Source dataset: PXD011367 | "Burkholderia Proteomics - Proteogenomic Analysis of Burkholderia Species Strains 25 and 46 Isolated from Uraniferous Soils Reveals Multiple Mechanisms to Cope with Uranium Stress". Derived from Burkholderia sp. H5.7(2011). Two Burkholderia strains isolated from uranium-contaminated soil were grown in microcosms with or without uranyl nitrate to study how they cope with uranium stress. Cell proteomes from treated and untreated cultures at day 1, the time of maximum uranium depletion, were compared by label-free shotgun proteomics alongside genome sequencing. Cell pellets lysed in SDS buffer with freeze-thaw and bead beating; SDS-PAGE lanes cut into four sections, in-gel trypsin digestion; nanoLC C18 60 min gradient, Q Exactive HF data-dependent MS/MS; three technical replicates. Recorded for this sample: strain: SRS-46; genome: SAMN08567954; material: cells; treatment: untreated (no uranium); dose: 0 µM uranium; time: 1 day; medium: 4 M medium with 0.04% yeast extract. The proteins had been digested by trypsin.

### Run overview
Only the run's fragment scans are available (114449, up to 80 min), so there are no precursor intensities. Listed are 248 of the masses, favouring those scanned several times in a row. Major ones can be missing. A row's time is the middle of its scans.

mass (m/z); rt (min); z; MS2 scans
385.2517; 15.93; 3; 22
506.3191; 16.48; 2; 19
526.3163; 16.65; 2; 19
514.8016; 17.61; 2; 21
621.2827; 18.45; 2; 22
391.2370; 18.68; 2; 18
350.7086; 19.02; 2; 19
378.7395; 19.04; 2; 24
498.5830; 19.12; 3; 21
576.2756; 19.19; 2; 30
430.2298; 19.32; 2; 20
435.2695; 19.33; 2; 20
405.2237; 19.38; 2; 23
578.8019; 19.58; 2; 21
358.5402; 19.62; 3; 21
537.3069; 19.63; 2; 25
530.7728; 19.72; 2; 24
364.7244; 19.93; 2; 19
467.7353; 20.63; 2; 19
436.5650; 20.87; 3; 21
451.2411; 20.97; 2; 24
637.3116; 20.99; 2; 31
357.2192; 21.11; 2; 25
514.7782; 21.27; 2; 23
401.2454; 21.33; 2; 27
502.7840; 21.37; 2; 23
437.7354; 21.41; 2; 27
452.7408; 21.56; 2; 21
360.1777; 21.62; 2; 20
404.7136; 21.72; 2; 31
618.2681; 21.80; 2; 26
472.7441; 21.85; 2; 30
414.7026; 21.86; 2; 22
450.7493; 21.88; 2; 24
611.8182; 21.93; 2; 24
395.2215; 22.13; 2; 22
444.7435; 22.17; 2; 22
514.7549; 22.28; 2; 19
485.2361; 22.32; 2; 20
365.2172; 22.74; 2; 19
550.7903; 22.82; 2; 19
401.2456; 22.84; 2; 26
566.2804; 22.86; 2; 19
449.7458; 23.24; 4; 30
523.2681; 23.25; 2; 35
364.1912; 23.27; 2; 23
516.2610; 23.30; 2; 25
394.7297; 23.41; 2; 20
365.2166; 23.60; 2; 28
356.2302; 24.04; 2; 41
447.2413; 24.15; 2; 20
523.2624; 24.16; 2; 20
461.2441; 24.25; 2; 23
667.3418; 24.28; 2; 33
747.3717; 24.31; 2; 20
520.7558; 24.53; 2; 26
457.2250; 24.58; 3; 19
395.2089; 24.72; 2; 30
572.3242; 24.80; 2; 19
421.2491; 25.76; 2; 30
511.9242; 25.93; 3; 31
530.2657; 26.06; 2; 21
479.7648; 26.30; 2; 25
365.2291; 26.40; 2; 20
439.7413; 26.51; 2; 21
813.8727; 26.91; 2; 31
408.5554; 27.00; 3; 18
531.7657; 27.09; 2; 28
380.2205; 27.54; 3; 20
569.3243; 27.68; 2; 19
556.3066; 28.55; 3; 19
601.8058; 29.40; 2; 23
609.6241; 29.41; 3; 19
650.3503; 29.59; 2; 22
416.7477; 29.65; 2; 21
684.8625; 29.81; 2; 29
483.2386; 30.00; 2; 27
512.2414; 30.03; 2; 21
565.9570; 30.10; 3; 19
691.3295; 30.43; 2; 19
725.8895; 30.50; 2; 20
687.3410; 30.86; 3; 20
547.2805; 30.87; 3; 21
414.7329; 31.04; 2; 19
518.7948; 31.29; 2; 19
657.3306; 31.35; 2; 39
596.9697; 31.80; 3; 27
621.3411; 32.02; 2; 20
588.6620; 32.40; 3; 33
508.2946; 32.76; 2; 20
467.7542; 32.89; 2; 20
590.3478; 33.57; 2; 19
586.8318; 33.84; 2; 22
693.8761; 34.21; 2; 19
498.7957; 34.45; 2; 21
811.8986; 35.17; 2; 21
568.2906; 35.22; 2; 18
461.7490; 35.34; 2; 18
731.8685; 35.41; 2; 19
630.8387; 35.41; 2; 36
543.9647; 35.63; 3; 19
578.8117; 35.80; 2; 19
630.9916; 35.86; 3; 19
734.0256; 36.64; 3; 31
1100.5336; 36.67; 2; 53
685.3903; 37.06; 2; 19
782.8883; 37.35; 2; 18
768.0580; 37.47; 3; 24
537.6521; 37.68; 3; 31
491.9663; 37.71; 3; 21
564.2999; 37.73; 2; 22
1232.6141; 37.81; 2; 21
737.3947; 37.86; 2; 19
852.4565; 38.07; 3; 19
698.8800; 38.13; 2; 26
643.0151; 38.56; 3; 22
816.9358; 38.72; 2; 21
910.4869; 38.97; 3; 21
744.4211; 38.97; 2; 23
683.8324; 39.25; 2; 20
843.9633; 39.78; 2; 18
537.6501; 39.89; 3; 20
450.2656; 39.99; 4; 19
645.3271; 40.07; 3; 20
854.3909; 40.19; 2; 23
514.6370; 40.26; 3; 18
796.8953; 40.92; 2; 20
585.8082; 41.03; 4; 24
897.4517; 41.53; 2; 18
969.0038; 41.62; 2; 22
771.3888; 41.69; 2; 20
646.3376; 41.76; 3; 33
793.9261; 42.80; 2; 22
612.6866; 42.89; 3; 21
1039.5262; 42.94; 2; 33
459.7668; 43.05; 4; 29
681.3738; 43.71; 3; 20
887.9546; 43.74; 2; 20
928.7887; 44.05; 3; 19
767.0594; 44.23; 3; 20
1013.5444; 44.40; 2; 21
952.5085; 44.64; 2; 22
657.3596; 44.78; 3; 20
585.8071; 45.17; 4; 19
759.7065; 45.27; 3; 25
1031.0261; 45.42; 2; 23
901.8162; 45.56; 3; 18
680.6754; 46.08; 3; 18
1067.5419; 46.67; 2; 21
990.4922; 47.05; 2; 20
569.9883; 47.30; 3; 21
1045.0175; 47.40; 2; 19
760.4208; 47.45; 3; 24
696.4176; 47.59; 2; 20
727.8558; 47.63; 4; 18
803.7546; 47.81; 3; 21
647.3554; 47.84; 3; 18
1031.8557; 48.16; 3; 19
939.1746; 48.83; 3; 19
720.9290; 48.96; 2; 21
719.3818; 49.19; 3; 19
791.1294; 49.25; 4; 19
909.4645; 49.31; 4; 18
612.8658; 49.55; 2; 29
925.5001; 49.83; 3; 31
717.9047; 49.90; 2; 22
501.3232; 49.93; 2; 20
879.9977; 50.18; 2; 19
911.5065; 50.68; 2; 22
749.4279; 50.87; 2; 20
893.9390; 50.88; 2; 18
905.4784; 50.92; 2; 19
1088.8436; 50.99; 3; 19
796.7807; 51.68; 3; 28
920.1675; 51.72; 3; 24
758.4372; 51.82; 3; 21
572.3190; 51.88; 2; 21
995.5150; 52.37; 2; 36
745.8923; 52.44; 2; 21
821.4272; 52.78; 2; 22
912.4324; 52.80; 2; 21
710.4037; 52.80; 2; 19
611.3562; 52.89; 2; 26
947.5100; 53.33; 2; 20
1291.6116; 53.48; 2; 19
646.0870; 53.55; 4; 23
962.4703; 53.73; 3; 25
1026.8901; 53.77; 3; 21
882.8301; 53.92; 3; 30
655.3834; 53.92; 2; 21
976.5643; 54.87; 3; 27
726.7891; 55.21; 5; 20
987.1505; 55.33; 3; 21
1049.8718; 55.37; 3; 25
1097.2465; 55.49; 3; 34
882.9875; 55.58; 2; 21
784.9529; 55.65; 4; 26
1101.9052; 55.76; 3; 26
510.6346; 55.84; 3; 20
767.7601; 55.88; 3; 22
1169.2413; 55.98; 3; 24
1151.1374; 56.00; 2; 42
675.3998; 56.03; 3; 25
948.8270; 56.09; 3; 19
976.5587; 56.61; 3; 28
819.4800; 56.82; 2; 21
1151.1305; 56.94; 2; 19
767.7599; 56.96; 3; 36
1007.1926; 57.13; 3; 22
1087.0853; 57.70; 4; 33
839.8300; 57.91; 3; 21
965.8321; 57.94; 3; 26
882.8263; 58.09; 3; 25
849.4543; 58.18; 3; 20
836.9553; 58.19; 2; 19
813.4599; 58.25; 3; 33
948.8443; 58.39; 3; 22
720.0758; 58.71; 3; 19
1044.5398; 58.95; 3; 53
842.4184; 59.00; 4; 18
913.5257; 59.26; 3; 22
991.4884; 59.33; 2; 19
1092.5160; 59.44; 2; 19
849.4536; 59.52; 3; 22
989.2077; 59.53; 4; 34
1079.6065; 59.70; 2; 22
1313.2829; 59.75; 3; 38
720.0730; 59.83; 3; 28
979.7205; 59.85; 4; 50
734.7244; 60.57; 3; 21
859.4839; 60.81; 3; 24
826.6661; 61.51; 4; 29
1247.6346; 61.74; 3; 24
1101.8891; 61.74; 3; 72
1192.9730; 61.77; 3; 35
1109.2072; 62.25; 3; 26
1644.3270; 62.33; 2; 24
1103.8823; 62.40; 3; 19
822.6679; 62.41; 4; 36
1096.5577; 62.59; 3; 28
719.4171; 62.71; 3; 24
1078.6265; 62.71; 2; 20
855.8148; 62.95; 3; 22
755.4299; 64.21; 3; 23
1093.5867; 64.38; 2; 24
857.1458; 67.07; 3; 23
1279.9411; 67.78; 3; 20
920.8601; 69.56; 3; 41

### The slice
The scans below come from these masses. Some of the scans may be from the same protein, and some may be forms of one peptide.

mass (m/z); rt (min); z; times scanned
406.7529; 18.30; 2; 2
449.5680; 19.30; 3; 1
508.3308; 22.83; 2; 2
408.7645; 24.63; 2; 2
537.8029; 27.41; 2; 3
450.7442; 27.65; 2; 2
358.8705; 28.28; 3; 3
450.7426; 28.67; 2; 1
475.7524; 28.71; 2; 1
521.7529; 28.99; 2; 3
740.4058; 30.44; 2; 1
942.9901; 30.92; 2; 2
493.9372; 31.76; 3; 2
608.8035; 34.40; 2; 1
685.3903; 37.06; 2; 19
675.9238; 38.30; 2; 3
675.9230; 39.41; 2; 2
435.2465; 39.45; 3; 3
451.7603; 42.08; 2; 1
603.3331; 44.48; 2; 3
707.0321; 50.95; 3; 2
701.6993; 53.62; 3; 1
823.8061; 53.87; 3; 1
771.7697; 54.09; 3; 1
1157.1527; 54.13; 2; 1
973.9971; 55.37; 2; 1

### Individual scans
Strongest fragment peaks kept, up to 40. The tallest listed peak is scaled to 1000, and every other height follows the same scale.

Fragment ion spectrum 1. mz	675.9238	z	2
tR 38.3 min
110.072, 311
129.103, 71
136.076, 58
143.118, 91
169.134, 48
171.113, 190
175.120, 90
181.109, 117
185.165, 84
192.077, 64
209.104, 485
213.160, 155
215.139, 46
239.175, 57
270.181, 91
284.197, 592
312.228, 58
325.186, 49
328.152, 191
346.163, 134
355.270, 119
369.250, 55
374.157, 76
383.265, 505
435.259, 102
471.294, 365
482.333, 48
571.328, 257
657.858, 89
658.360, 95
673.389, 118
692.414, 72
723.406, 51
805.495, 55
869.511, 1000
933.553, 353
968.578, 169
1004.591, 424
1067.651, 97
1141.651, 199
ID: AVIVVPVTTPQVK 99%
From: L-threonine dehydratase (ilvA, A0A8I1DMU2, Burkholderia cepacia)
Fragment ions: 471.294 is y4, 673.389 is y6, 869.511 is y8, 435.259 is y8²⁺, 968.578 is y9, 1067.651 is y10, 171.113 is b2, 284.197 is b3, 383.265 is b4, 482.333 is b5, 129.103 is y1-H2O, 143.118 is a2, 355.270 is a4, 185.165 is int VI-CO, 213.160 is int VI, 312.228 is int VIV, 325.186 is int PQV

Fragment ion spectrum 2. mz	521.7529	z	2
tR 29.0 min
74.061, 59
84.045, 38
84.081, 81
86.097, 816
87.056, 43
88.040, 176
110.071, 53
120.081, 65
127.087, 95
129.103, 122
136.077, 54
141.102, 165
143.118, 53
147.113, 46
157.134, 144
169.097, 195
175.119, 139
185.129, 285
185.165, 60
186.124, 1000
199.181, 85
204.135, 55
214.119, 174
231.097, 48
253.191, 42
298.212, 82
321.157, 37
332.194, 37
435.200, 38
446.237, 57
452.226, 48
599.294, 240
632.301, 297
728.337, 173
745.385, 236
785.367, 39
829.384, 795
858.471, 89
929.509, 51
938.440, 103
ID: NVTEFNYR 99%
From: L-threonine dehydratase (ilvA, A0A8I1DMU2, Burkholderia cepacia)
Fragment ions: 175.119 is y1, 452.226 is y3, 599.294 is y4, 728.337 is y5, 829.384 is y6, 214.119 is b2, 321.157 is y2-NH3, 435.200 is y3-NH3, 87.056 is a1, 186.124 is a2, 231.097 is int TE, 74.061 is immonium T, 84.045 is immonium E-H2O, 120.081 is immonium F, 136.077 is immonium Y

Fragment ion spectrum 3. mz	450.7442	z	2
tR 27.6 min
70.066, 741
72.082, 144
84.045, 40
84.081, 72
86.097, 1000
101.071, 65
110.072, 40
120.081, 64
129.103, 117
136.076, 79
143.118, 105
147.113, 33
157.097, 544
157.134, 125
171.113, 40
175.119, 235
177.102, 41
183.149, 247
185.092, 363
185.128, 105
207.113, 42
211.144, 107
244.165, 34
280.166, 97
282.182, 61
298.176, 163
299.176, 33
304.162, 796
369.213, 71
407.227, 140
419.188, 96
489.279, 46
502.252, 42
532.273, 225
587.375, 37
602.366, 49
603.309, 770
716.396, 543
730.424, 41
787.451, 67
ID: SPLALDER 99%
From: L-threonine dehydratase (ilvA, A0A8I1DMU2, Burkholderia cepacia)
Fragment ions: 175.119 is y1, 304.162 is y2, 419.188 is y3, 532.273 is y4, 603.309 is y5, 716.396 is y6, 407.227 is y7²⁺, 185.092 is b2, 298.176 is b3, 369.213 is b4, 280.166 is b3-H2O, 157.097 is a2, 157.134 is int LA-CO, 183.149 is int PL-CO, 185.128 is int LA, 211.144 is int PL, 282.182 is int PLA, 70.066 is immonium P, 84.045 is immonium E-H2O, 86.097 is immonium L/I

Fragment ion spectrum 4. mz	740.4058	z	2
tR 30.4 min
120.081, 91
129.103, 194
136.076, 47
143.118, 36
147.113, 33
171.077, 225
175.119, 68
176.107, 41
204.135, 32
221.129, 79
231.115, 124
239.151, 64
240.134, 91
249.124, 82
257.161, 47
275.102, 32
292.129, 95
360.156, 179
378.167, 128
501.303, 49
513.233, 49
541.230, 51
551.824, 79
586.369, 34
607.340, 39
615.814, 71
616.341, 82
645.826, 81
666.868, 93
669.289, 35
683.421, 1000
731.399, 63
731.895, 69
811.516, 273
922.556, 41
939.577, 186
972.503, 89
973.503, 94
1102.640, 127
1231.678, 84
ID: FTEYQKPGLLQR 99%
From: Septum site-determining protein MinD (minD, A0A106K0F6, Burkholderia ubonensis)
Fragment ions: 175.119 is y1, 586.369 is y5, 683.421 is y6, 811.516 is y7, 939.577 is y8, 1102.640 is y9, 551.824 is y9²⁺, 1231.678 is y10, 616.341 is y10²⁺, 666.868 is y11²⁺, 249.124 is b2, 378.167 is b3, 541.230 is b4, 669.289 is b5, 922.556 is y8-NH3, 607.340 is y10-H2O²⁺, 231.115 is b2-H2O, 360.156 is b3-H2O, 221.129 is a2, 513.233 is a4, 731.399 is p-H2O²⁺, 731.895 is p-NH3²⁺, 257.161 is int QK, 292.129 is int YQ, 120.081 is immonium F, 136.076 is immonium Y

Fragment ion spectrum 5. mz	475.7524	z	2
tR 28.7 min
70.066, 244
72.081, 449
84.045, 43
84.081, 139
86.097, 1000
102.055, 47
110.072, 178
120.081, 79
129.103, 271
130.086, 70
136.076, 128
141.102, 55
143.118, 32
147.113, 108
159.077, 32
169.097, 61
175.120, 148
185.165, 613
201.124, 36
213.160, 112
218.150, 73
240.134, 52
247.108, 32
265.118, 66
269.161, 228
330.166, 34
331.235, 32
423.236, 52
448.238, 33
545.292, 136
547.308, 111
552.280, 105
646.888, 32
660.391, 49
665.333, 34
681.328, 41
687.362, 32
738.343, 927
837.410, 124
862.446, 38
ID: LVGEETFR 99%
From: L-threonine dehydratase (ilvA, A0A8I1DMU2, Burkholderia cepacia)
Fragment ions: 175.120 is y1, 423.236 is y3, 552.280 is y4, 681.328 is y5, 738.343 is y6, 837.410 is y7, 213.160 is b2, 185.165 is a2, 72.081 is immonium V, 84.045 is immonium E-H2O, 86.097 is immonium L/I, 102.055 is immonium E, 120.081 is immonium F

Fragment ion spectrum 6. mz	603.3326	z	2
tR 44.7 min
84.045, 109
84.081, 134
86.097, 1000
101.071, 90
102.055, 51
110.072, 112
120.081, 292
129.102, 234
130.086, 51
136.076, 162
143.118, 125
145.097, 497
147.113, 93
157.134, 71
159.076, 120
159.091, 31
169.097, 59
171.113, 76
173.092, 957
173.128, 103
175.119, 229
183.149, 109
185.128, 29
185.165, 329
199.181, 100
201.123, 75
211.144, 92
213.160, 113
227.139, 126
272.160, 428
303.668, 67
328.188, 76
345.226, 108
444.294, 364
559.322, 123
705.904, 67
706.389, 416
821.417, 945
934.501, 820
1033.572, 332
ID: TAVIDFDVGLR 99%
From: Septum site-determining protein MinD (minD, A0A106K0F6, Burkholderia ubonensis)
Fragment ions: 175.119 is y1, 345.226 is y3, 444.294 is y4, 559.322 is y5, 706.389 is y6, 821.417 is y7, 934.501 is y8, 1033.572 is y9, 173.092 is b2, 272.160 is b3, 145.097 is a2, 143.118 is int AV-CO, 171.113 is int AV, 185.165 is int VI-CO, 213.160 is int VI, 328.188 is int VID, 86.097 is immonium L/I, 120.081 is immonium F

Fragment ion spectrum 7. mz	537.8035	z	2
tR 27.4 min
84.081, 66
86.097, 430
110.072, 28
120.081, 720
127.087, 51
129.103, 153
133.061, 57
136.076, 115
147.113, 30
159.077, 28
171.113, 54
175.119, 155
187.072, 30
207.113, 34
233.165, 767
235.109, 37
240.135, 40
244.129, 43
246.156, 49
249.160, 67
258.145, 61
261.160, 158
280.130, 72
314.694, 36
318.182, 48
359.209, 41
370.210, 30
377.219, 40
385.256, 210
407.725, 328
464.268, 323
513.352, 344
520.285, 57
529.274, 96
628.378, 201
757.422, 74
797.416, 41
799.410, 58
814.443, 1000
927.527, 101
ID: FLGEDKPLR 99%
From: Septum site-determining protein MinD (minD, A0A106K0F6, Burkholderia ubonensis)
Fragment ions: 175.119 is y1, 385.256 is y3, 513.352 is y4, 628.378 is y5, 314.694 is y5²⁺, 757.422 is y6, 814.443 is y7, 407.725 is y7²⁺, 927.527 is y8, 464.268 is y8²⁺, 261.160 is b2, 318.182 is b3, 370.210 is y6-H2O²⁺, 797.416 is y7-NH3, 233.165 is a2, 159.077 is int GE-CO, 171.113 is int LG, 187.072 is int GE, 244.129 is int DK, 84.081 is immonium K-NH3, 86.097 is immonium L/I, 120.081 is immonium F

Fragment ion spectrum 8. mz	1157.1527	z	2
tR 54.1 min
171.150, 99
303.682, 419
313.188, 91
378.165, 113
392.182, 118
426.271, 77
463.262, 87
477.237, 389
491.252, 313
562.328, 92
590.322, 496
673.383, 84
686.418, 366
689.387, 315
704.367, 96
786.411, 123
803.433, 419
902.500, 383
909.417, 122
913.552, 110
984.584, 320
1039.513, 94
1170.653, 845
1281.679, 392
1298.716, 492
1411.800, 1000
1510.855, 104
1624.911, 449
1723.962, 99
ID: VVYDLVNVIQGEANLNQALIK 99%
From: Septum site-determining protein MinD (minD, A0A106K0F6, Burkholderia ubonensis)
Fragment ions: 686.418 is y6, 913.552 is y8, 984.584 is y9, 1170.653 is y11, 1298.716 is y12, 1411.800 is y13, 1510.855 is y14, 1624.911 is y15, 1723.962 is y16, 477.237 is b4, 590.322 is b5, 689.387 is b6, 803.433 is b7, 902.500 is b8, 1281.679 is y12-NH3, 786.411 is b7-NH3, 171.150 is a2, 562.328 is a5, 313.188 is int VNV, 378.165 is int VYD, 392.182 is int YDL, 426.271 is int LVNV, 491.252 is int VYDL

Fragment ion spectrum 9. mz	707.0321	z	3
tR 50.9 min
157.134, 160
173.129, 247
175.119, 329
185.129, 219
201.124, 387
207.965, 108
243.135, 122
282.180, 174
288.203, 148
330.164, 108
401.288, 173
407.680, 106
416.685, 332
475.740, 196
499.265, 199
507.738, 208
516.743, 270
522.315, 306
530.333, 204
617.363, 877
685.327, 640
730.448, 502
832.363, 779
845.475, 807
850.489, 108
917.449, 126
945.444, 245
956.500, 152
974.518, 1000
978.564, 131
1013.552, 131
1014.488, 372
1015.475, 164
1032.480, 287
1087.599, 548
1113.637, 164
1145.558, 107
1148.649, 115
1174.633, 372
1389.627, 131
ID: RVNEGEM[Oxidation]LSLEDISEILR 99%
From: Septum site-determining protein MinD (minD, A0A106K0F6, Burkholderia ubonensis)
Fragment ions: 175.119 is y1, 288.203 is y2, 401.288 is y3, 530.333 is y4, 617.363 is y5, 730.448 is y6, 845.475 is y7, 974.518 is y8, 1087.599 is y9, 1174.633 is y10, 499.265 is b4, 685.327 is b6, 832.363 is b7, 416.685 is b7²⁺, 945.444 is b8, 1032.480 is b9, 516.743 is b9²⁺, 1145.558 is b10, 1389.627 is b12, 956.500 is y8-H2O, 407.680 is b7-H2O²⁺, 507.738 is b9-H2O²⁺, 917.449 is a8, 173.129 is int LS-CO, 201.124 is int LS, 243.135 is int LE

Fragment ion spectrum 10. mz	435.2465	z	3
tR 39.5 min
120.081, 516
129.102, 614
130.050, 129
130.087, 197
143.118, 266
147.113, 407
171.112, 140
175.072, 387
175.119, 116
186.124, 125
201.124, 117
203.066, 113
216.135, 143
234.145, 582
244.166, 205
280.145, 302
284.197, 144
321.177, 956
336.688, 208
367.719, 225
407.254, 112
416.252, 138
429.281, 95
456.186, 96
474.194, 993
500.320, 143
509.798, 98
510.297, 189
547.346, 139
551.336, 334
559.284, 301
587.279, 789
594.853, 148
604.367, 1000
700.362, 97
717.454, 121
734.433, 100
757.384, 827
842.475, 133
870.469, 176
ID: DSDRILGILSSK 99%
From: Septum site-determining protein MinD (minD, A0A106K0F6, Burkholderia ubonensis)
Fragment ions: 147.113 is y1, 234.145 is y2, 321.177 is y3, 547.346 is y5, 604.367 is y6, 717.454 is y7, 551.336 is y10²⁺, 594.853 is y11²⁺, 203.066 is b2, 474.194 is b4, 587.279 is b5, 700.362 is b6, 757.384 is b7, 870.469 is b8, 129.102 is y1-H2O, 130.087 is y1-NH3, 216.135 is y2-H2O, 416.252 is y4-H2O, 407.254 is y8-NH3²⁺, 456.186 is b4-H2O, 175.072 is a2, 559.284 is a5, 842.475 is a8, 143.118 is int LG-CO, 171.112 is int LG, 201.124 is int LS, 284.197 is int ILG

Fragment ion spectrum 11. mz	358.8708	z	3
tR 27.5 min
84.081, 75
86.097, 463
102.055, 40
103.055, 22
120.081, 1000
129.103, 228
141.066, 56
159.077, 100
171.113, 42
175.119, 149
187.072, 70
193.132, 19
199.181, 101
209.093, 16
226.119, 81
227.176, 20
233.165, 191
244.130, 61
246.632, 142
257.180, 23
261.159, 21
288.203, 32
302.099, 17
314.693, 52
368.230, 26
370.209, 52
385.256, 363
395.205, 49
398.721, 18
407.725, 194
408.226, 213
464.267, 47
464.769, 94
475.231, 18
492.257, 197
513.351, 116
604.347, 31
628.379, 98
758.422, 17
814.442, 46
The same neutral mass as scan 7, in a different charge state and at about the same time. Shared peaks include scan 7's y1, y3, y4, y5, y5²⁺, y7, y7²⁺ and y8²⁺.
ID: FLGEDKPLR 99%
From: Septum site-determining protein MinD (minD, A0A106K0F6, Burkholderia ubonensis)
Fragment ions: 175.119 is y1, 288.203 is y2, 385.256 is y3, 193.132 is y3²⁺, 513.351 is y4, 257.180 is y4²⁺, 628.379 is y5, 314.693 is y5²⁺, 814.442 is y7, 407.725 is y7²⁺, 464.267 is y8²⁺, 261.159 is b2, 368.230 is y3-NH3, 370.209 is y6-H2O²⁺, 398.721 is y7-H2O²⁺, 233.165 is a2, 159.077 is int GE-CO, 171.113 is int LG, 187.072 is int GE, 244.130 is int DK, 302.099 is int GED, 84.081 is immonium K-NH3, 86.097 is immonium L/I, 102.055 is immonium E, 120.081 is immonium F

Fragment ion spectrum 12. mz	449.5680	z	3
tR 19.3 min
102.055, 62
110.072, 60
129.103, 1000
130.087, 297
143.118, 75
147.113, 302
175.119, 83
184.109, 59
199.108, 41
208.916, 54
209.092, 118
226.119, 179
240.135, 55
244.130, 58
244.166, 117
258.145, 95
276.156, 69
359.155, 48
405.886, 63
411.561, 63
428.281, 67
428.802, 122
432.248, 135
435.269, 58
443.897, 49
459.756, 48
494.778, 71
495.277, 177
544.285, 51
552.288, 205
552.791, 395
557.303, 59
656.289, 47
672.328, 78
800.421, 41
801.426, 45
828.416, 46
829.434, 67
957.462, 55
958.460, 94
ID: DKDALTRDGVEK 99%
From: Septum site-determining protein MinD (minD, A0A106K0F6, Burkholderia ubonensis)
Fragment ions: 147.113 is y1, 276.156 is y2, 432.248 is y4, 494.778 is y9²⁺, 552.288 is y10²⁺, 244.130 is b2, 359.155 is b3, 800.421 is b7, 129.103 is y1-H2O, 130.087 is y1-NH3, 258.145 is y2-H2O, 226.119 is b2-H2O, 443.897 is p-NH3³⁺, 102.055 is immonium E

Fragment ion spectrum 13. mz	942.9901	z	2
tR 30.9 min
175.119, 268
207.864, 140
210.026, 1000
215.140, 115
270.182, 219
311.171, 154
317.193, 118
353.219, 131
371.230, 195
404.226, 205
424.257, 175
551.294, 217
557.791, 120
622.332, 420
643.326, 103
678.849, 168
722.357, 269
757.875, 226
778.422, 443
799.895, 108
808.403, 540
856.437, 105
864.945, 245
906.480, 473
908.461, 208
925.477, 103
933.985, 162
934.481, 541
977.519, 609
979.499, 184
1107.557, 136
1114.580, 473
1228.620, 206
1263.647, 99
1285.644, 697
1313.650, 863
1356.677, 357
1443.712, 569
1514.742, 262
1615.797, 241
ID: GVITASAGNHAQGVAFSAAR 99%
From: L-threonine dehydratase (ilvA, A0A8I1DMU2, Burkholderia cepacia)
Fragment ions: 175.119 is y1, 317.193 is y3, 404.226 is y4, 551.294 is y5, 622.332 is y6, 778.422 is y8, 906.480 is y9, 977.519 is y10, 1114.580 is y11, 557.791 is y11²⁺, 1228.620 is y12, 1285.644 is y13, 643.326 is y13²⁺, 1356.677 is y14, 678.849 is y14²⁺, 1443.712 is y15, 722.357 is y15²⁺, 1514.742 is y16, 757.875 is y16²⁺, 1615.797 is y17, 808.403 is y17²⁺, 864.945 is y18²⁺, 270.182 is b3, 371.230 is b4, 908.461 is b10, 979.499 is b11, 1107.557 is b12, 1263.647 is b14, 799.895 is y17-NH3²⁺, 856.437 is y18-NH3²⁺, 353.219 is b4-H2O, 424.257 is b5-H2O, 933.985 is p-H2O²⁺, 934.481 is p-NH3²⁺, 215.140 is int IT

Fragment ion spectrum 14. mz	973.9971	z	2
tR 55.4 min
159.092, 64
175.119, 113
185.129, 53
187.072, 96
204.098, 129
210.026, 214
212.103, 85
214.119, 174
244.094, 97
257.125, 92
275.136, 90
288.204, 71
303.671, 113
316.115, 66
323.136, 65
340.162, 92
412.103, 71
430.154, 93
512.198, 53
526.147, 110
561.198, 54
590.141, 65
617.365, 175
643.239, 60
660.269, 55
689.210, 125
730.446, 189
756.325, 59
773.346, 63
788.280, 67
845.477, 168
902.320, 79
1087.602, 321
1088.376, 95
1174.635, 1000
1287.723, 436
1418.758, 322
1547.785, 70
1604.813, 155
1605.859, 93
Relative to scan 9, this peptide measures about 172.09 Da lighter. Shared peaks include scan 9's y1, y2, y5, y6, y7, y9 and y10. Moved by the same mass: that scan's b7 to 660.269 (b6 here), b8 to 773.346 (b7 here).
ID: VNEGEMLSLEDISEILR 99%
From: Septum site-determining protein MinD (minD, A0A106K0F6, Burkholderia ubonensis)
Fragment ions: 175.119 is y1, 288.204 is y2, 617.365 is y5, 730.446 is y6, 845.477 is y7, 1087.602 is y9, 1174.635 is y10, 1287.723 is y11, 1418.758 is y12, 1547.785 is y13, 1604.813 is y14, 214.119 is b2, 660.269 is b6, 773.346 is b7, 512.198 is b5-NH3, 643.239 is b6-NH3, 756.325 is b7-NH3, 187.072 is int EG, 244.094 is int NE, 316.115 is int EGE, 430.154 is int NEGE

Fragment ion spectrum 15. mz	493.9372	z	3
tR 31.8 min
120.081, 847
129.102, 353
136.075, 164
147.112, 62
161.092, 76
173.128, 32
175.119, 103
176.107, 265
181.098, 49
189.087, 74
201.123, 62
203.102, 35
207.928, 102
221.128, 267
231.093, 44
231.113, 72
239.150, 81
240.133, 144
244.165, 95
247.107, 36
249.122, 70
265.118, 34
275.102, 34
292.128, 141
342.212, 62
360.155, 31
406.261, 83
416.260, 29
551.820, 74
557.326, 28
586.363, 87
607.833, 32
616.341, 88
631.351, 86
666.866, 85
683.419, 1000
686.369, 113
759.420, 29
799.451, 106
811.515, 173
Same neutral mass as scan 4, at another charge. Shared peaks include scan 4's b2, y1, y5, y6, y7, y9²⁺, y10²⁺ and y11²⁺.
ID: FTEYQKPGLLQR 99%
From: Septum site-determining protein MinD (minD, A0A106K0F6, Burkholderia ubonensis)
Fragment ions: 175.119 is y1, 416.260 is y3, 586.363 is y5, 683.419 is y6, 342.212 is y6²⁺, 811.515 is y7, 406.261 is y7²⁺, 551.820 is y9²⁺, 616.341 is y10²⁺, 666.866 is y11²⁺, 249.122 is b2, 607.833 is y10-NH3²⁺, 231.113 is b2-H2O, 360.155 is b3-H2O, 221.128 is a2, 292.128 is int YQ, 120.081 is immonium F, 136.075 is immonium Y

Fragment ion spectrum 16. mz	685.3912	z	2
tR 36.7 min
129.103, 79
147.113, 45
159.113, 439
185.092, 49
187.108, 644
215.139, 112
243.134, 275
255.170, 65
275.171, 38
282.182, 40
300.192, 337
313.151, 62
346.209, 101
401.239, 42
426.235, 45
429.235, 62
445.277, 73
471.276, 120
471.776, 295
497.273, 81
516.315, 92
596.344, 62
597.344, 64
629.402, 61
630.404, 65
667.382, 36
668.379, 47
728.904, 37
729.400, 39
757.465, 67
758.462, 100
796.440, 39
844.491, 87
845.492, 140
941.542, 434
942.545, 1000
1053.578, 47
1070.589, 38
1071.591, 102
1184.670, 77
ID: SVLEPSGALAVAGAK 99%
From: L-threonine dehydratase (ilvA, A0A8I1DMU2, Burkholderia cepacia)
Fragment ions: 147.113 is y1, 275.171 is y3, 346.209 is y4, 445.277 is y5, 516.315 is y6, 629.402 is y7, 757.465 is y9, 844.491 is y10, 941.542 is y11, 471.276 is y11²⁺, 1070.589 is y12, 187.108 is b2, 300.192 is b3, 429.235 is b4, 129.103 is y1-H2O, 282.182 is b3-H2O, 159.113 is a2, 401.239 is a4, 185.092 is int PS, 215.139 is int LE-CO, 243.134 is int LE, 313.151 is int PSGA, 426.235 is int PSGAL, 497.273 is int PSGALA

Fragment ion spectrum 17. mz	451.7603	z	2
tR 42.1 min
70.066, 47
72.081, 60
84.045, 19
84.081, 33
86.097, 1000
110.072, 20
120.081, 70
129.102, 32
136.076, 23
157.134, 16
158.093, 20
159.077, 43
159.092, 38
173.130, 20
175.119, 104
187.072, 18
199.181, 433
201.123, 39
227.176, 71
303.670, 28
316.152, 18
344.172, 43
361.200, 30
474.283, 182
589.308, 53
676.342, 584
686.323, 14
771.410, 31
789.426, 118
ID: LLSDLWR 99%
From: Sugar kinase (DF015_25155, A0AB74D6I6, Burkholderia ubonensis)
Fragment ions: 175.119 is y1, 361.200 is y2, 474.283 is y3, 589.308 is y4, 676.342 is y5, 789.426 is y6, 227.176 is b2, 158.093 is y1-NH3, 344.172 is y2-NH3, 771.410 is y6-H2O, 199.181 is a2, 173.130 is int LS-CO, 201.123 is int LS, 316.152 is int LSD, 86.097 is immonium L/I, 159.092 is immonium W

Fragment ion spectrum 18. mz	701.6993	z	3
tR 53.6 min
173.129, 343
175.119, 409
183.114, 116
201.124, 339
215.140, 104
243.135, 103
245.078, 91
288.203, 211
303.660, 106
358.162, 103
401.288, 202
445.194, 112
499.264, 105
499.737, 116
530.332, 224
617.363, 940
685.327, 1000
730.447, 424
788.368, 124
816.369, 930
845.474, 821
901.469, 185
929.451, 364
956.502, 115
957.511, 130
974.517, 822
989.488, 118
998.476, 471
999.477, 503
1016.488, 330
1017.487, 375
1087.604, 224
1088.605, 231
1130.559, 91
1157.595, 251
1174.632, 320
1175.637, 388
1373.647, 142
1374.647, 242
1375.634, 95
Against scan 9, this peptide measures about 16.00 Da lighter. The peaks in common include scan 9's y3, y4, y5, y6, y7, y8, y9 and y10. Moved by the same mass: that scan's b7 to 816.369, b8 to 929.451, b9 to 1016.488, b12 to 1373.647.
ID: RVNEGEMLSLEDISEILR 99%
From: Septum site-determining protein MinD (minD, A0A106K0F6, Burkholderia ubonensis)
Fragment ions: 175.119 is y1, 288.203 is y2, 401.288 is y3, 530.332 is y4, 617.363 is y5, 730.447 is y6, 845.474 is y7, 974.517 is y8, 1087.604 is y9, 1174.632 is y10, 499.264 is b4, 685.327 is b6, 816.369 is b7, 929.451 is b8, 1016.488 is b9, 1373.647 is b12, 956.502 is y8-H2O, 998.476 is b9-H2O, 499.737 is b9-H2O²⁺, 788.368 is a7, 173.129 is int LS-CO, 183.114 is int LS-H2O, 201.124 is int LS, 215.140 is int LE-CO, 243.135 is int LE, 245.078 is int ED, 358.162 is int LED, 445.194 is int SLED, 957.511 is y8-H2O isotope, 999.477 is b9-H2O isotope, 1017.487 is b9 isotope, 1088.605 is y9 isotope, 1175.637 is y10 isotope

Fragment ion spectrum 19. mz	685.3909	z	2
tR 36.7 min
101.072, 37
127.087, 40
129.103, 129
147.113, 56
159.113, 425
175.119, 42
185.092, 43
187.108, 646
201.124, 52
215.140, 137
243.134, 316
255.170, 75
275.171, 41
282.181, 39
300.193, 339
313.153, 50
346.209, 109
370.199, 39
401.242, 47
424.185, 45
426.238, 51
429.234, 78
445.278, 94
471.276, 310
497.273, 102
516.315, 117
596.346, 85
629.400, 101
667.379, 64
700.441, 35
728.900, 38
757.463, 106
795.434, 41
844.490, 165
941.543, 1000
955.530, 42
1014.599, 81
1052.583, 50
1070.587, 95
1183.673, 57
The same precursor as scan 16 and at about the same time. The peaks in common include that scan's y5, y6, y7, y9, y10, y11, y11²⁺ and y12.
ID: SVLEPSGALAVAGAK 99%
From: L-threonine dehydratase (ilvA, A0A8I1DMU2, Burkholderia cepacia)
Fragment ions: 147.113 is y1, 275.171 is y3, 346.209 is y4, 445.278 is y5, 516.315 is y6, 629.400 is y7, 700.441 is y8, 757.463 is y9, 844.490 is y10, 941.543 is y11, 471.276 is y11²⁺, 1070.587 is y12, 1183.673 is y13, 187.108 is b2, 300.193 is b3, 429.234 is b4, 129.103 is y1-H2O, 201.124 is y2-NH3, 1052.583 is y12-H2O, 282.181 is b3-H2O, 159.113 is a2, 401.242 is a4, 185.092 is int PS, 215.140 is int LE-CO, 243.134 is int LE, 313.153 is int PSGA, 426.238 is int PSGAL, 497.273 is int PSGALA

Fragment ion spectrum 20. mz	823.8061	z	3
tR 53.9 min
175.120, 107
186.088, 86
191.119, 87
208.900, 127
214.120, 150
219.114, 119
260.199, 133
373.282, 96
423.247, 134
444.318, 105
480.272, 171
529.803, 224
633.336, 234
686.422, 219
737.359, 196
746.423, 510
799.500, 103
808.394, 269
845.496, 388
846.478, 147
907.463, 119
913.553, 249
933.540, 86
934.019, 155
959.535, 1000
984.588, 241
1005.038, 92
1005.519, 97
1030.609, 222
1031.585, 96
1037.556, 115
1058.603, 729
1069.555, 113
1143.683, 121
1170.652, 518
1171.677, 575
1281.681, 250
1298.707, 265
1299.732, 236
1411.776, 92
Compared with scan 8, this peptide measures about 156.11 Da heavier. The peaks in common include that scan's y6, y8, y9, y11, y12 and y13. Shifted by that mass: that scan's b4 to 633.336 (b5 here), b5 to 746.423 (b6 here), b6 to 845.496 (b7 here), b7 to 959.535 (b8 here), b8 to 1058.603 (b9 here).
ID: RVVYDLVNVIQGEANLNQALIK 99%
From: Septum site-determining protein MinD (minD, A0A106K0F6, Burkholderia ubonensis)
Fragment ions: 260.199 is y2, 373.282 is y3, 444.318 is y4, 686.422 is y6, 799.500 is y7, 913.553 is y8, 984.588 is y9, 1170.652 is y11, 1298.707 is y12, 1411.776 is y13, 633.336 is b5, 746.423 is b6, 845.496 is b7, 423.247 is b7²⁺, 959.535 is b8, 480.272 is b8²⁺, 1058.603 is b9, 529.803 is b9²⁺, 1171.677 is b10, 1299.732 is b11, 1281.681 is y12-NH3, 1005.038 is b18-NH3²⁺, 1030.609 is a9, 186.088 is int QG, 214.120 is int VN

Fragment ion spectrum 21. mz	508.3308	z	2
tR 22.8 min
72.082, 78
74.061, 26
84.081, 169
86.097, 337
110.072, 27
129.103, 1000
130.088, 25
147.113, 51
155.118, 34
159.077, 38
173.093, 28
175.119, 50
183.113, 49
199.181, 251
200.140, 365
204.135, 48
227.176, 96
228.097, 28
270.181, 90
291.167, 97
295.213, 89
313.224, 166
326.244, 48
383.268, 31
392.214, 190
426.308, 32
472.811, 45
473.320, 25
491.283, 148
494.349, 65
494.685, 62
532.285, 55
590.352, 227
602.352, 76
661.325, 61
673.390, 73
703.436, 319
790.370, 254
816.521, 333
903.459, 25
ID: AKIIVVTSGK 99%
From: Septum site-determining protein MinD (minD, A0A106K0F6, Burkholderia ubonensis)
Fragment ions: 147.113 is y1, 204.135 is y2, 291.167 is y3, 392.214 is y4, 491.283 is y5, 590.352 is y6, 703.436 is y7, 816.521 is y8, 472.811 is y9²⁺, 200.140 is b2, 313.224 is b3, 426.308 is b4, 129.103 is y1-H2O, 130.088 is y1-NH3, 183.113 is b2-NH3, 295.213 is b3-H2O, 199.181 is int II-CO, 227.176 is int II, 326.244 is int IIV, 72.082 is immonium V, 74.061 is immonium T, 84.081 is immonium K-NH3, 86.097 is immonium L/I

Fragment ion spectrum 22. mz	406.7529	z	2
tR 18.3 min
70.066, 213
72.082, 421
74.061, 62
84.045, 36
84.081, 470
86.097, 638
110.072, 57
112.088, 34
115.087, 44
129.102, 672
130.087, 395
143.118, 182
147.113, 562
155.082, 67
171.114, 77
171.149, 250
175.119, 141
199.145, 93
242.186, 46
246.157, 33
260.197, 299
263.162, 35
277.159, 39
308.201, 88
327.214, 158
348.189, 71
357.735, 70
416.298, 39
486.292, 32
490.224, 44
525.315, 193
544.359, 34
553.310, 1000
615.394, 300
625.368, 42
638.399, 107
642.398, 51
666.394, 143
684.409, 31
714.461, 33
ID: AVRPEIK 90%
From: L-threonine dehydratase (ilvA, A0A8I1DMU2, Burkholderia cepacia)
Fragment ions: 147.113 is y1, 260.197 is y2, 486.292 is y4, 642.398 is y5, 171.114 is b2, 327.214 is b3, 553.310 is b5, 277.159 is b5²⁺, 666.394 is b6, 129.102 is y1-H2O, 130.087 is y1-NH3, 242.186 is y2-H2O, 625.368 is y5-NH3, 143.118 is a2, 525.315 is a5, 638.399 is a6, 70.066 is immonium P, 72.082 is immonium V, 84.045 is immonium E-H2O, 84.081 is immonium K-NH3, 86.097 is immonium L/I, 112.088 is immonium R-NH3

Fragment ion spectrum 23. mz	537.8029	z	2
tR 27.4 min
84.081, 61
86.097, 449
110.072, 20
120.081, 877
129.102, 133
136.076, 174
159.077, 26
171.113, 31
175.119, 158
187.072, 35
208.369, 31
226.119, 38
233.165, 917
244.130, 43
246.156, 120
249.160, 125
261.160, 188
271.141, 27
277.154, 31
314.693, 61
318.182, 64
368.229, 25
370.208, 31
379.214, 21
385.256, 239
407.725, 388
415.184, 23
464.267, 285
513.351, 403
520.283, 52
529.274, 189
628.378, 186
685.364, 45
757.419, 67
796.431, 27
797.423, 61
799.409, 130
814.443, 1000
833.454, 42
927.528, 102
Same neutral mass as scan 11, in a different charge state and at about the same time. The peaks in common include that scan's y1, y3, y4, y5, y5²⁺, y7, y7²⁺ and y8²⁺.
ID: FLGEDKPLR 99%
From: Septum site-determining protein MinD (minD, A0A106K0F6, Burkholderia ubonensis)
Fragment ions: 175.119 is y1, 385.256 is y3, 513.351 is y4, 628.378 is y5, 314.693 is y5²⁺, 757.419 is y6, 379.214 is y6²⁺, 814.443 is y7, 407.725 is y7²⁺, 927.528 is y8, 464.267 is y8²⁺, 261.160 is b2, 318.182 is b3, 368.229 is y3-NH3, 370.208 is y6-H2O²⁺, 796.431 is y7-H2O, 797.423 is y7-NH3, 233.165 is a2, 159.077 is int GE-CO, 171.113 is int LG, 187.072 is int GE, 244.130 is int DK, 415.184 is int LGED, 84.081 is immonium K-NH3, 86.097 is immonium L/I, 120.081 is immonium F

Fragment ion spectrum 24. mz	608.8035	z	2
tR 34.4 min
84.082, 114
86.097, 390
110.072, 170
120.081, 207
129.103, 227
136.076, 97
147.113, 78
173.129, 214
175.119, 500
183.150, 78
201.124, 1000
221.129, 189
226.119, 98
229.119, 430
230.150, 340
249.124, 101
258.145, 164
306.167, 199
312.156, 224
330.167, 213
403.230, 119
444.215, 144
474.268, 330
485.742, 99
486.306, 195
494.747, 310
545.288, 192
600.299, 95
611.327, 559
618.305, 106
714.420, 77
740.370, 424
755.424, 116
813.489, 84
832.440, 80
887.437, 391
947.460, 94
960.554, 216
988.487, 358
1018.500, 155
ID: DLTFEHAIDR 99%
From: Hcp1 family type VI secretion system effector (WL73_00365, A0A108J9Z5, Burkholderia ubonensis)
Fragment ions: 175.119 is y1, 403.230 is y3, 474.268 is y4, 611.327 is y5, 306.167 is y5²⁺, 740.370 is y6, 887.437 is y7, 988.487 is y8, 494.747 is y8²⁺, 229.119 is b2, 330.167 is b3, 485.742 is y8-H2O²⁺, 312.156 is b3-H2O, 201.124 is a2, 221.129 is int TF-CO, 249.124 is int TF, 86.097 is immonium L/I, 110.072 is immonium H, 120.081 is immonium F

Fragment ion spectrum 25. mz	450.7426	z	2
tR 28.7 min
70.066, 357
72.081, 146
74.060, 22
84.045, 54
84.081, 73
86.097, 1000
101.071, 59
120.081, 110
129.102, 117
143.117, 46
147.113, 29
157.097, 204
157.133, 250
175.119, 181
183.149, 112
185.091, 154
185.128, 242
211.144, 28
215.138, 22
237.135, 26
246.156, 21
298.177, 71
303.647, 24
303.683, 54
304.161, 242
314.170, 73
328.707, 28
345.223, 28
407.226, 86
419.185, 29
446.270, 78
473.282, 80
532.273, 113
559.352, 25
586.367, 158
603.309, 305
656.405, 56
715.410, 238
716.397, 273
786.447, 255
The same precursor as scan 3. The peaks in common include scan 3's b3, y1, y2, y3, y4, y5, y6 and y7²⁺.
ID: SPLALDER 99%
From: L-threonine dehydratase (ilvA, A0A8I1DMU2, Burkholderia cepacia)
Fragment ions: 175.119 is y1, 304.161 is y2, 419.185 is y3, 532.273 is y4, 603.309 is y5, 716.397 is y6, 407.226 is y7²⁺, 185.091 is b2, 298.177 is b3, 157.097 is a2, 183.149 is int PL-CO, 211.144 is int PL, 70.066 is immonium P, 84.045 is immonium E-H2O, 86.097 is immonium L/I
Likely co-fragmented peptide: IAELQVAR [z=2] - 185.128 is b2, 246.156 is y2, 314.170 is b3, 345.223 is y3, 473.282 is y4, 586.367 is y5, 715.410 is y6, 786.447 is y7

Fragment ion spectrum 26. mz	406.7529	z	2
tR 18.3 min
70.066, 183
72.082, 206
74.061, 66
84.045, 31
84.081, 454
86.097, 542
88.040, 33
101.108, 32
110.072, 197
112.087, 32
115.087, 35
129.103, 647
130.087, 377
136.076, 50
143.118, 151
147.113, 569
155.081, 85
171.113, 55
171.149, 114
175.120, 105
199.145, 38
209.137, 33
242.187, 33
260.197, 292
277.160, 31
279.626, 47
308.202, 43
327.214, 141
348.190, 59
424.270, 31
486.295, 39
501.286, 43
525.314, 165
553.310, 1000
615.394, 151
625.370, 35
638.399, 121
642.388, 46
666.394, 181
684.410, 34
The same precursor as scan 22 and at about the same time. Shared peaks include scan 22's b3, b5, b5²⁺, b6, y1, y2, y4 and y5.
ID: AVRPEIK 99%
From: L-threonine dehydratase (ilvA, A0A8I1DMU2, Burkholderia cepacia)
Fragment ions: 147.113 is y1, 260.197 is y2, 486.295 is y4, 642.388 is y5, 171.113 is b2, 327.214 is b3, 424.270 is b4, 553.310 is b5, 277.160 is b5²⁺, 666.394 is b6, 129.103 is y1-H2O, 130.087 is y1-NH3, 242.187 is y2-H2O, 625.370 is y5-NH3, 143.118 is a2, 525.314 is a5, 638.399 is a6, 70.066 is immonium P, 72.082 is immonium V, 84.045 is immonium E-H2O, 84.081 is immonium K-NH3, 86.097 is immonium L/I, 101.108 is immonium K, 112.087 is immonium R-NH3

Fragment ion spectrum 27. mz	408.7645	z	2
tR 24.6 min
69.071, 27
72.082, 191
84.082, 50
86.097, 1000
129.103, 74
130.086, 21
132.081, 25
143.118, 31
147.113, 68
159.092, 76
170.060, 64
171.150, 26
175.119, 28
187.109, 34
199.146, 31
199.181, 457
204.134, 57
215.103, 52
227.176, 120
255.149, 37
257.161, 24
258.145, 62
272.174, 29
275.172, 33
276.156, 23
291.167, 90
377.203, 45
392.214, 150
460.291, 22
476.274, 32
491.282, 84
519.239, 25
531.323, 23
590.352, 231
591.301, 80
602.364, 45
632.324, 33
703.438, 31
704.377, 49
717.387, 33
Relative to scan 21, the neutral mass is about 199.13 Da lighter. The peaks in common include scan 21's y1, y2, y3, y4, y5, y6 and y7. Shifted by that mass: that scan's b4 to 227.176 (b2 here).
ID: IIVVTSGK 99%
From: Septum site-determining protein MinD (minD, A0A106K0F6, Burkholderia ubonensis)
Fragment ions: 147.113 is y1, 204.134 is y2, 291.167 is y3, 392.214 is y4, 491.282 is y5, 590.352 is y6, 703.438 is y7, 227.176 is b2, 129.103 is y1-H2O, 130.086 is y1-NH3, 187.109 is y2-NH3, 199.181 is a2, 171.150 is int VV-CO, 199.146 is int VV, 72.082 is immonium V, 84.082 is immonium K-NH3, 86.097 is immonium L/I

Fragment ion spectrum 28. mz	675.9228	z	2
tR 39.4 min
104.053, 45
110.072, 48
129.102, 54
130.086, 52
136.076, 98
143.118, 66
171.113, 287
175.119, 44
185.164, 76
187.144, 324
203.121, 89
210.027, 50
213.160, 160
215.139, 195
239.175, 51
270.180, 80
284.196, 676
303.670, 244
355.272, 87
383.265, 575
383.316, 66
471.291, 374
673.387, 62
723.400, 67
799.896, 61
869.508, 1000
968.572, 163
Same precursor as scan 1. The peaks in common include that scan's b2, b3, b4, y4, y6, y8 and y9.
ID: AVIVVPVTTPQVK 99%
From: L-threonine dehydratase (ilvA, A0A8I1DMU2, Burkholderia cepacia)
Fragment ions: 471.291 is y4, 673.387 is y6, 869.508 is y8, 968.572 is y9, 171.113 is b2, 284.196 is b3, 383.265 is b4, 129.102 is y1-H2O, 130.086 is y1-NH3, 143.118 is a2, 355.272 is a4, 185.164 is int VI-CO, 213.160 is int VI

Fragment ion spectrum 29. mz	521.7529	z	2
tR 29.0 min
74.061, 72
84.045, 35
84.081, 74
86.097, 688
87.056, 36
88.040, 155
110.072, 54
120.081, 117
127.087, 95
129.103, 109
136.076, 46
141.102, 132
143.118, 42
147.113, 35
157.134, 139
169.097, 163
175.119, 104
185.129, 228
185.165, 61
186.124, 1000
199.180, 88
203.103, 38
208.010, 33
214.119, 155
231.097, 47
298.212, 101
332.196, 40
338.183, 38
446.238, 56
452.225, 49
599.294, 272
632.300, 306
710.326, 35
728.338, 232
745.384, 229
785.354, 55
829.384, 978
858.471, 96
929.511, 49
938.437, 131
The same precursor as scan 2 and at about the same time. Shared peaks include that scan's b2, y1, y3, y4, y5 and y6.
ID: NVTEFNYR 99%
From: L-threonine dehydratase (ilvA, A0A8I1DMU2, Burkholderia cepacia)
Fragment ions: 175.119 is y1, 338.183 is y2, 452.225 is y3, 599.294 is y4, 728.338 is y5, 829.384 is y6, 214.119 is b2, 710.326 is y5-H2O, 87.056 is a1, 186.124 is a2, 203.103 is int TE-CO, 231.097 is int TE, 74.061 is immonium T, 84.045 is immonium E-H2O, 120.081 is immonium F, 136.076 is immonium Y

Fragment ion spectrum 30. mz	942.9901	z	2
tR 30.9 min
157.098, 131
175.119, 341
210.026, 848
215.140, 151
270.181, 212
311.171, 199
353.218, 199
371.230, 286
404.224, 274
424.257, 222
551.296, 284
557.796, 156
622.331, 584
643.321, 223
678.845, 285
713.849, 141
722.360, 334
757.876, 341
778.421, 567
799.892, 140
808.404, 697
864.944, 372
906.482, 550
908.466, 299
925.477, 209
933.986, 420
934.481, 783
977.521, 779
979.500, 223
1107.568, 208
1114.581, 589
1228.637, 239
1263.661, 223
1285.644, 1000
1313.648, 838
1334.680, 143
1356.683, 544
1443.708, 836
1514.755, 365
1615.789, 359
Same precursor as scan 13 and at about the same time. Recurring here: scan 13's y14²⁺, y15, y15²⁺, y16, y16²⁺, y17, y17²⁺ and y18²⁺.
ID: GVITASAGNHAQGVAFSAAR 99%
From: L-threonine dehydratase (ilvA, A0A8I1DMU2, Burkholderia cepacia)
Fragment ions: 175.119 is y1, 404.224 is y4, 551.296 is y5, 622.331 is y6, 778.421 is y8, 906.482 is y9, 977.521 is y10, 1114.581 is y11, 557.796 is y11²⁺, 1228.637 is y12, 1285.644 is y13, 643.321 is y13²⁺, 1356.683 is y14, 678.845 is y14²⁺, 1443.708 is y15, 722.360 is y15²⁺, 1514.755 is y16, 757.876 is y16²⁺, 1615.789 is y17, 808.404 is y17²⁺, 864.944 is y18²⁺, 157.098 is b2, 270.181 is b3, 371.230 is b4, 908.466 is b10, 979.500 is b11, 1107.568 is b12, 1263.661 is b14, 1334.680 is b15, 713.849 is y15-NH3²⁺, 799.892 is y17-NH3²⁺, 353.218 is b4-H2O, 424.257 is b5-H2O, 933.986 is p-H2O²⁺, 934.481 is p-NH3²⁺, 215.140 is int IT

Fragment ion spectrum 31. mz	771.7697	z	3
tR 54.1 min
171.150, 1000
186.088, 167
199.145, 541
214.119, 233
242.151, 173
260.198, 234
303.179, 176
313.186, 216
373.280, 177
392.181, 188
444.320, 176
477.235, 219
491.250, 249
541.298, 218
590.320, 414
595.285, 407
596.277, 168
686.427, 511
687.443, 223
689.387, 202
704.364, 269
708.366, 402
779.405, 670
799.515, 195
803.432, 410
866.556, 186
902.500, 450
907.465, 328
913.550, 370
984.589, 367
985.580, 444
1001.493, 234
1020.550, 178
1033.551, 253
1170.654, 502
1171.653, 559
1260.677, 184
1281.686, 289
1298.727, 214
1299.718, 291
Same neutral mass as scan 8, at another charge and at about the same time. Recurring here: scan 8's b5, b6, b7, b8, y6, y8, y9 and y11.
ID: VVYDLVNVIQGEANLNQALIK 99%
From: Septum site-determining protein MinD (minD, A0A106K0F6, Burkholderia ubonensis)
Fragment ions: 260.198 is y2, 373.280 is y3, 444.320 is y4, 686.427 is y6, 799.515 is y7, 913.550 is y8, 984.589 is y9, 1170.654 is y11, 199.145 is b2, 477.235 is b4, 590.320 is b5, 689.387 is b6, 803.432 is b7, 902.500 is b8, 1281.686 is y12-NH3, 171.150 is a2, 186.088 is int QG, 214.119 is int VN, 242.151 is int IQ, 313.186 is int VNV, 392.181 is int YDL, 491.250 is int VYDL, 1171.653 is y11 isotope
Likely co-fragmented peptide: AGFPPIHLAEINFQALYEQR [z=3] - 303.179 is y2, 595.285 is y4, 708.366 is y5, 779.405 is y6, 907.465 is y7, 1033.551 is b10, 1260.677 is b12

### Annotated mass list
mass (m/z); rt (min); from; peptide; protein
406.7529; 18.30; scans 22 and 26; AVRPEIK; ilvA
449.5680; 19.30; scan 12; DKDALTRDGVEK; minD
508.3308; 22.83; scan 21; AKIIVVTSGK; minD
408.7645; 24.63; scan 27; IIVVTSGK; minD
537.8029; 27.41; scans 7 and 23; FLGEDKPLR; minD
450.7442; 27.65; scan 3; SPLALDER; ilvA
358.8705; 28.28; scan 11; FLGEDKPLR; minD
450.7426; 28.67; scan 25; SPLALDER; ilvA
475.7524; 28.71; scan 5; LVGEETFR; ilvA
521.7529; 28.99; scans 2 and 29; NVTEFNYR; ilvA
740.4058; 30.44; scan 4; FTEYQKPGLLQR; minD
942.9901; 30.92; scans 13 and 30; GVITASAGNHAQGVAFSAAR; ilvA
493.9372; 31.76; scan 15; FTEYQKPGLLQR; minD
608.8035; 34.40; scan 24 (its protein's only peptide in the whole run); DLTFEHAIDR; Hcp1 family type VI secretion system effector (A0A108J9Z5) (rests on one peptide)
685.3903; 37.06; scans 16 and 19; SVLEPSGALAVAGAK; ilvA
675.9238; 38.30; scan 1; AVIVVPVTTPQVK; ilvA
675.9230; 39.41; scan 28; AVIVVPVTTPQVK; ilvA
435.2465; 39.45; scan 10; DSDRILGILSSK; minD
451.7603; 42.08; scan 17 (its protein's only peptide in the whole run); LLSDLWR; Sugar kinase (A0AB74D6I6) (rests on one peptide)
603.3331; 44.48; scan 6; TAVIDFDVGLR; minD
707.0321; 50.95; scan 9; RVNEGEM[Oxidation]LSLEDISEILR; minD
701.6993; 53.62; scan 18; RVNEGEMLSLEDISEILR; minD
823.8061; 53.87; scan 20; RVVYDLVNVIQGEANLNQALIK; minD
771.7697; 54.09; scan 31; VVYDLVNVIQGEANLNQALIK; minD
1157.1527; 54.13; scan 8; VVYDLVNVIQGEANLNQALIK; minD
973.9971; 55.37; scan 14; VNEGEMLSLEDISEILR; minD

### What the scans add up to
- Scans 1, 2, 3, 5, 13, 16, 19, 22, 25, 26, 28, 29 and 30: 7 peptides of L-threonine dehydratase (ilvA, A0A8I1DMU2, Burkholderia cepacia). These scans cover residues 71-90, 95-107, 196-202, 240-247, 277-291, 357-364 and 420-427 of its 507 residues.
- Scans 4, 6, 7, 8, 9, 10, 11, 12, 14, 15, 18, 20, 21, 23, 27 and 31: 11 peptides of Septum site-determining protein MinD (minD, A0A106K0F6, Burkholderia ubonensis). These scans cover residues 2-11, 34-44, 55-76, 93-104, 152-163, 187-204 and 246-266 of its 271 residues.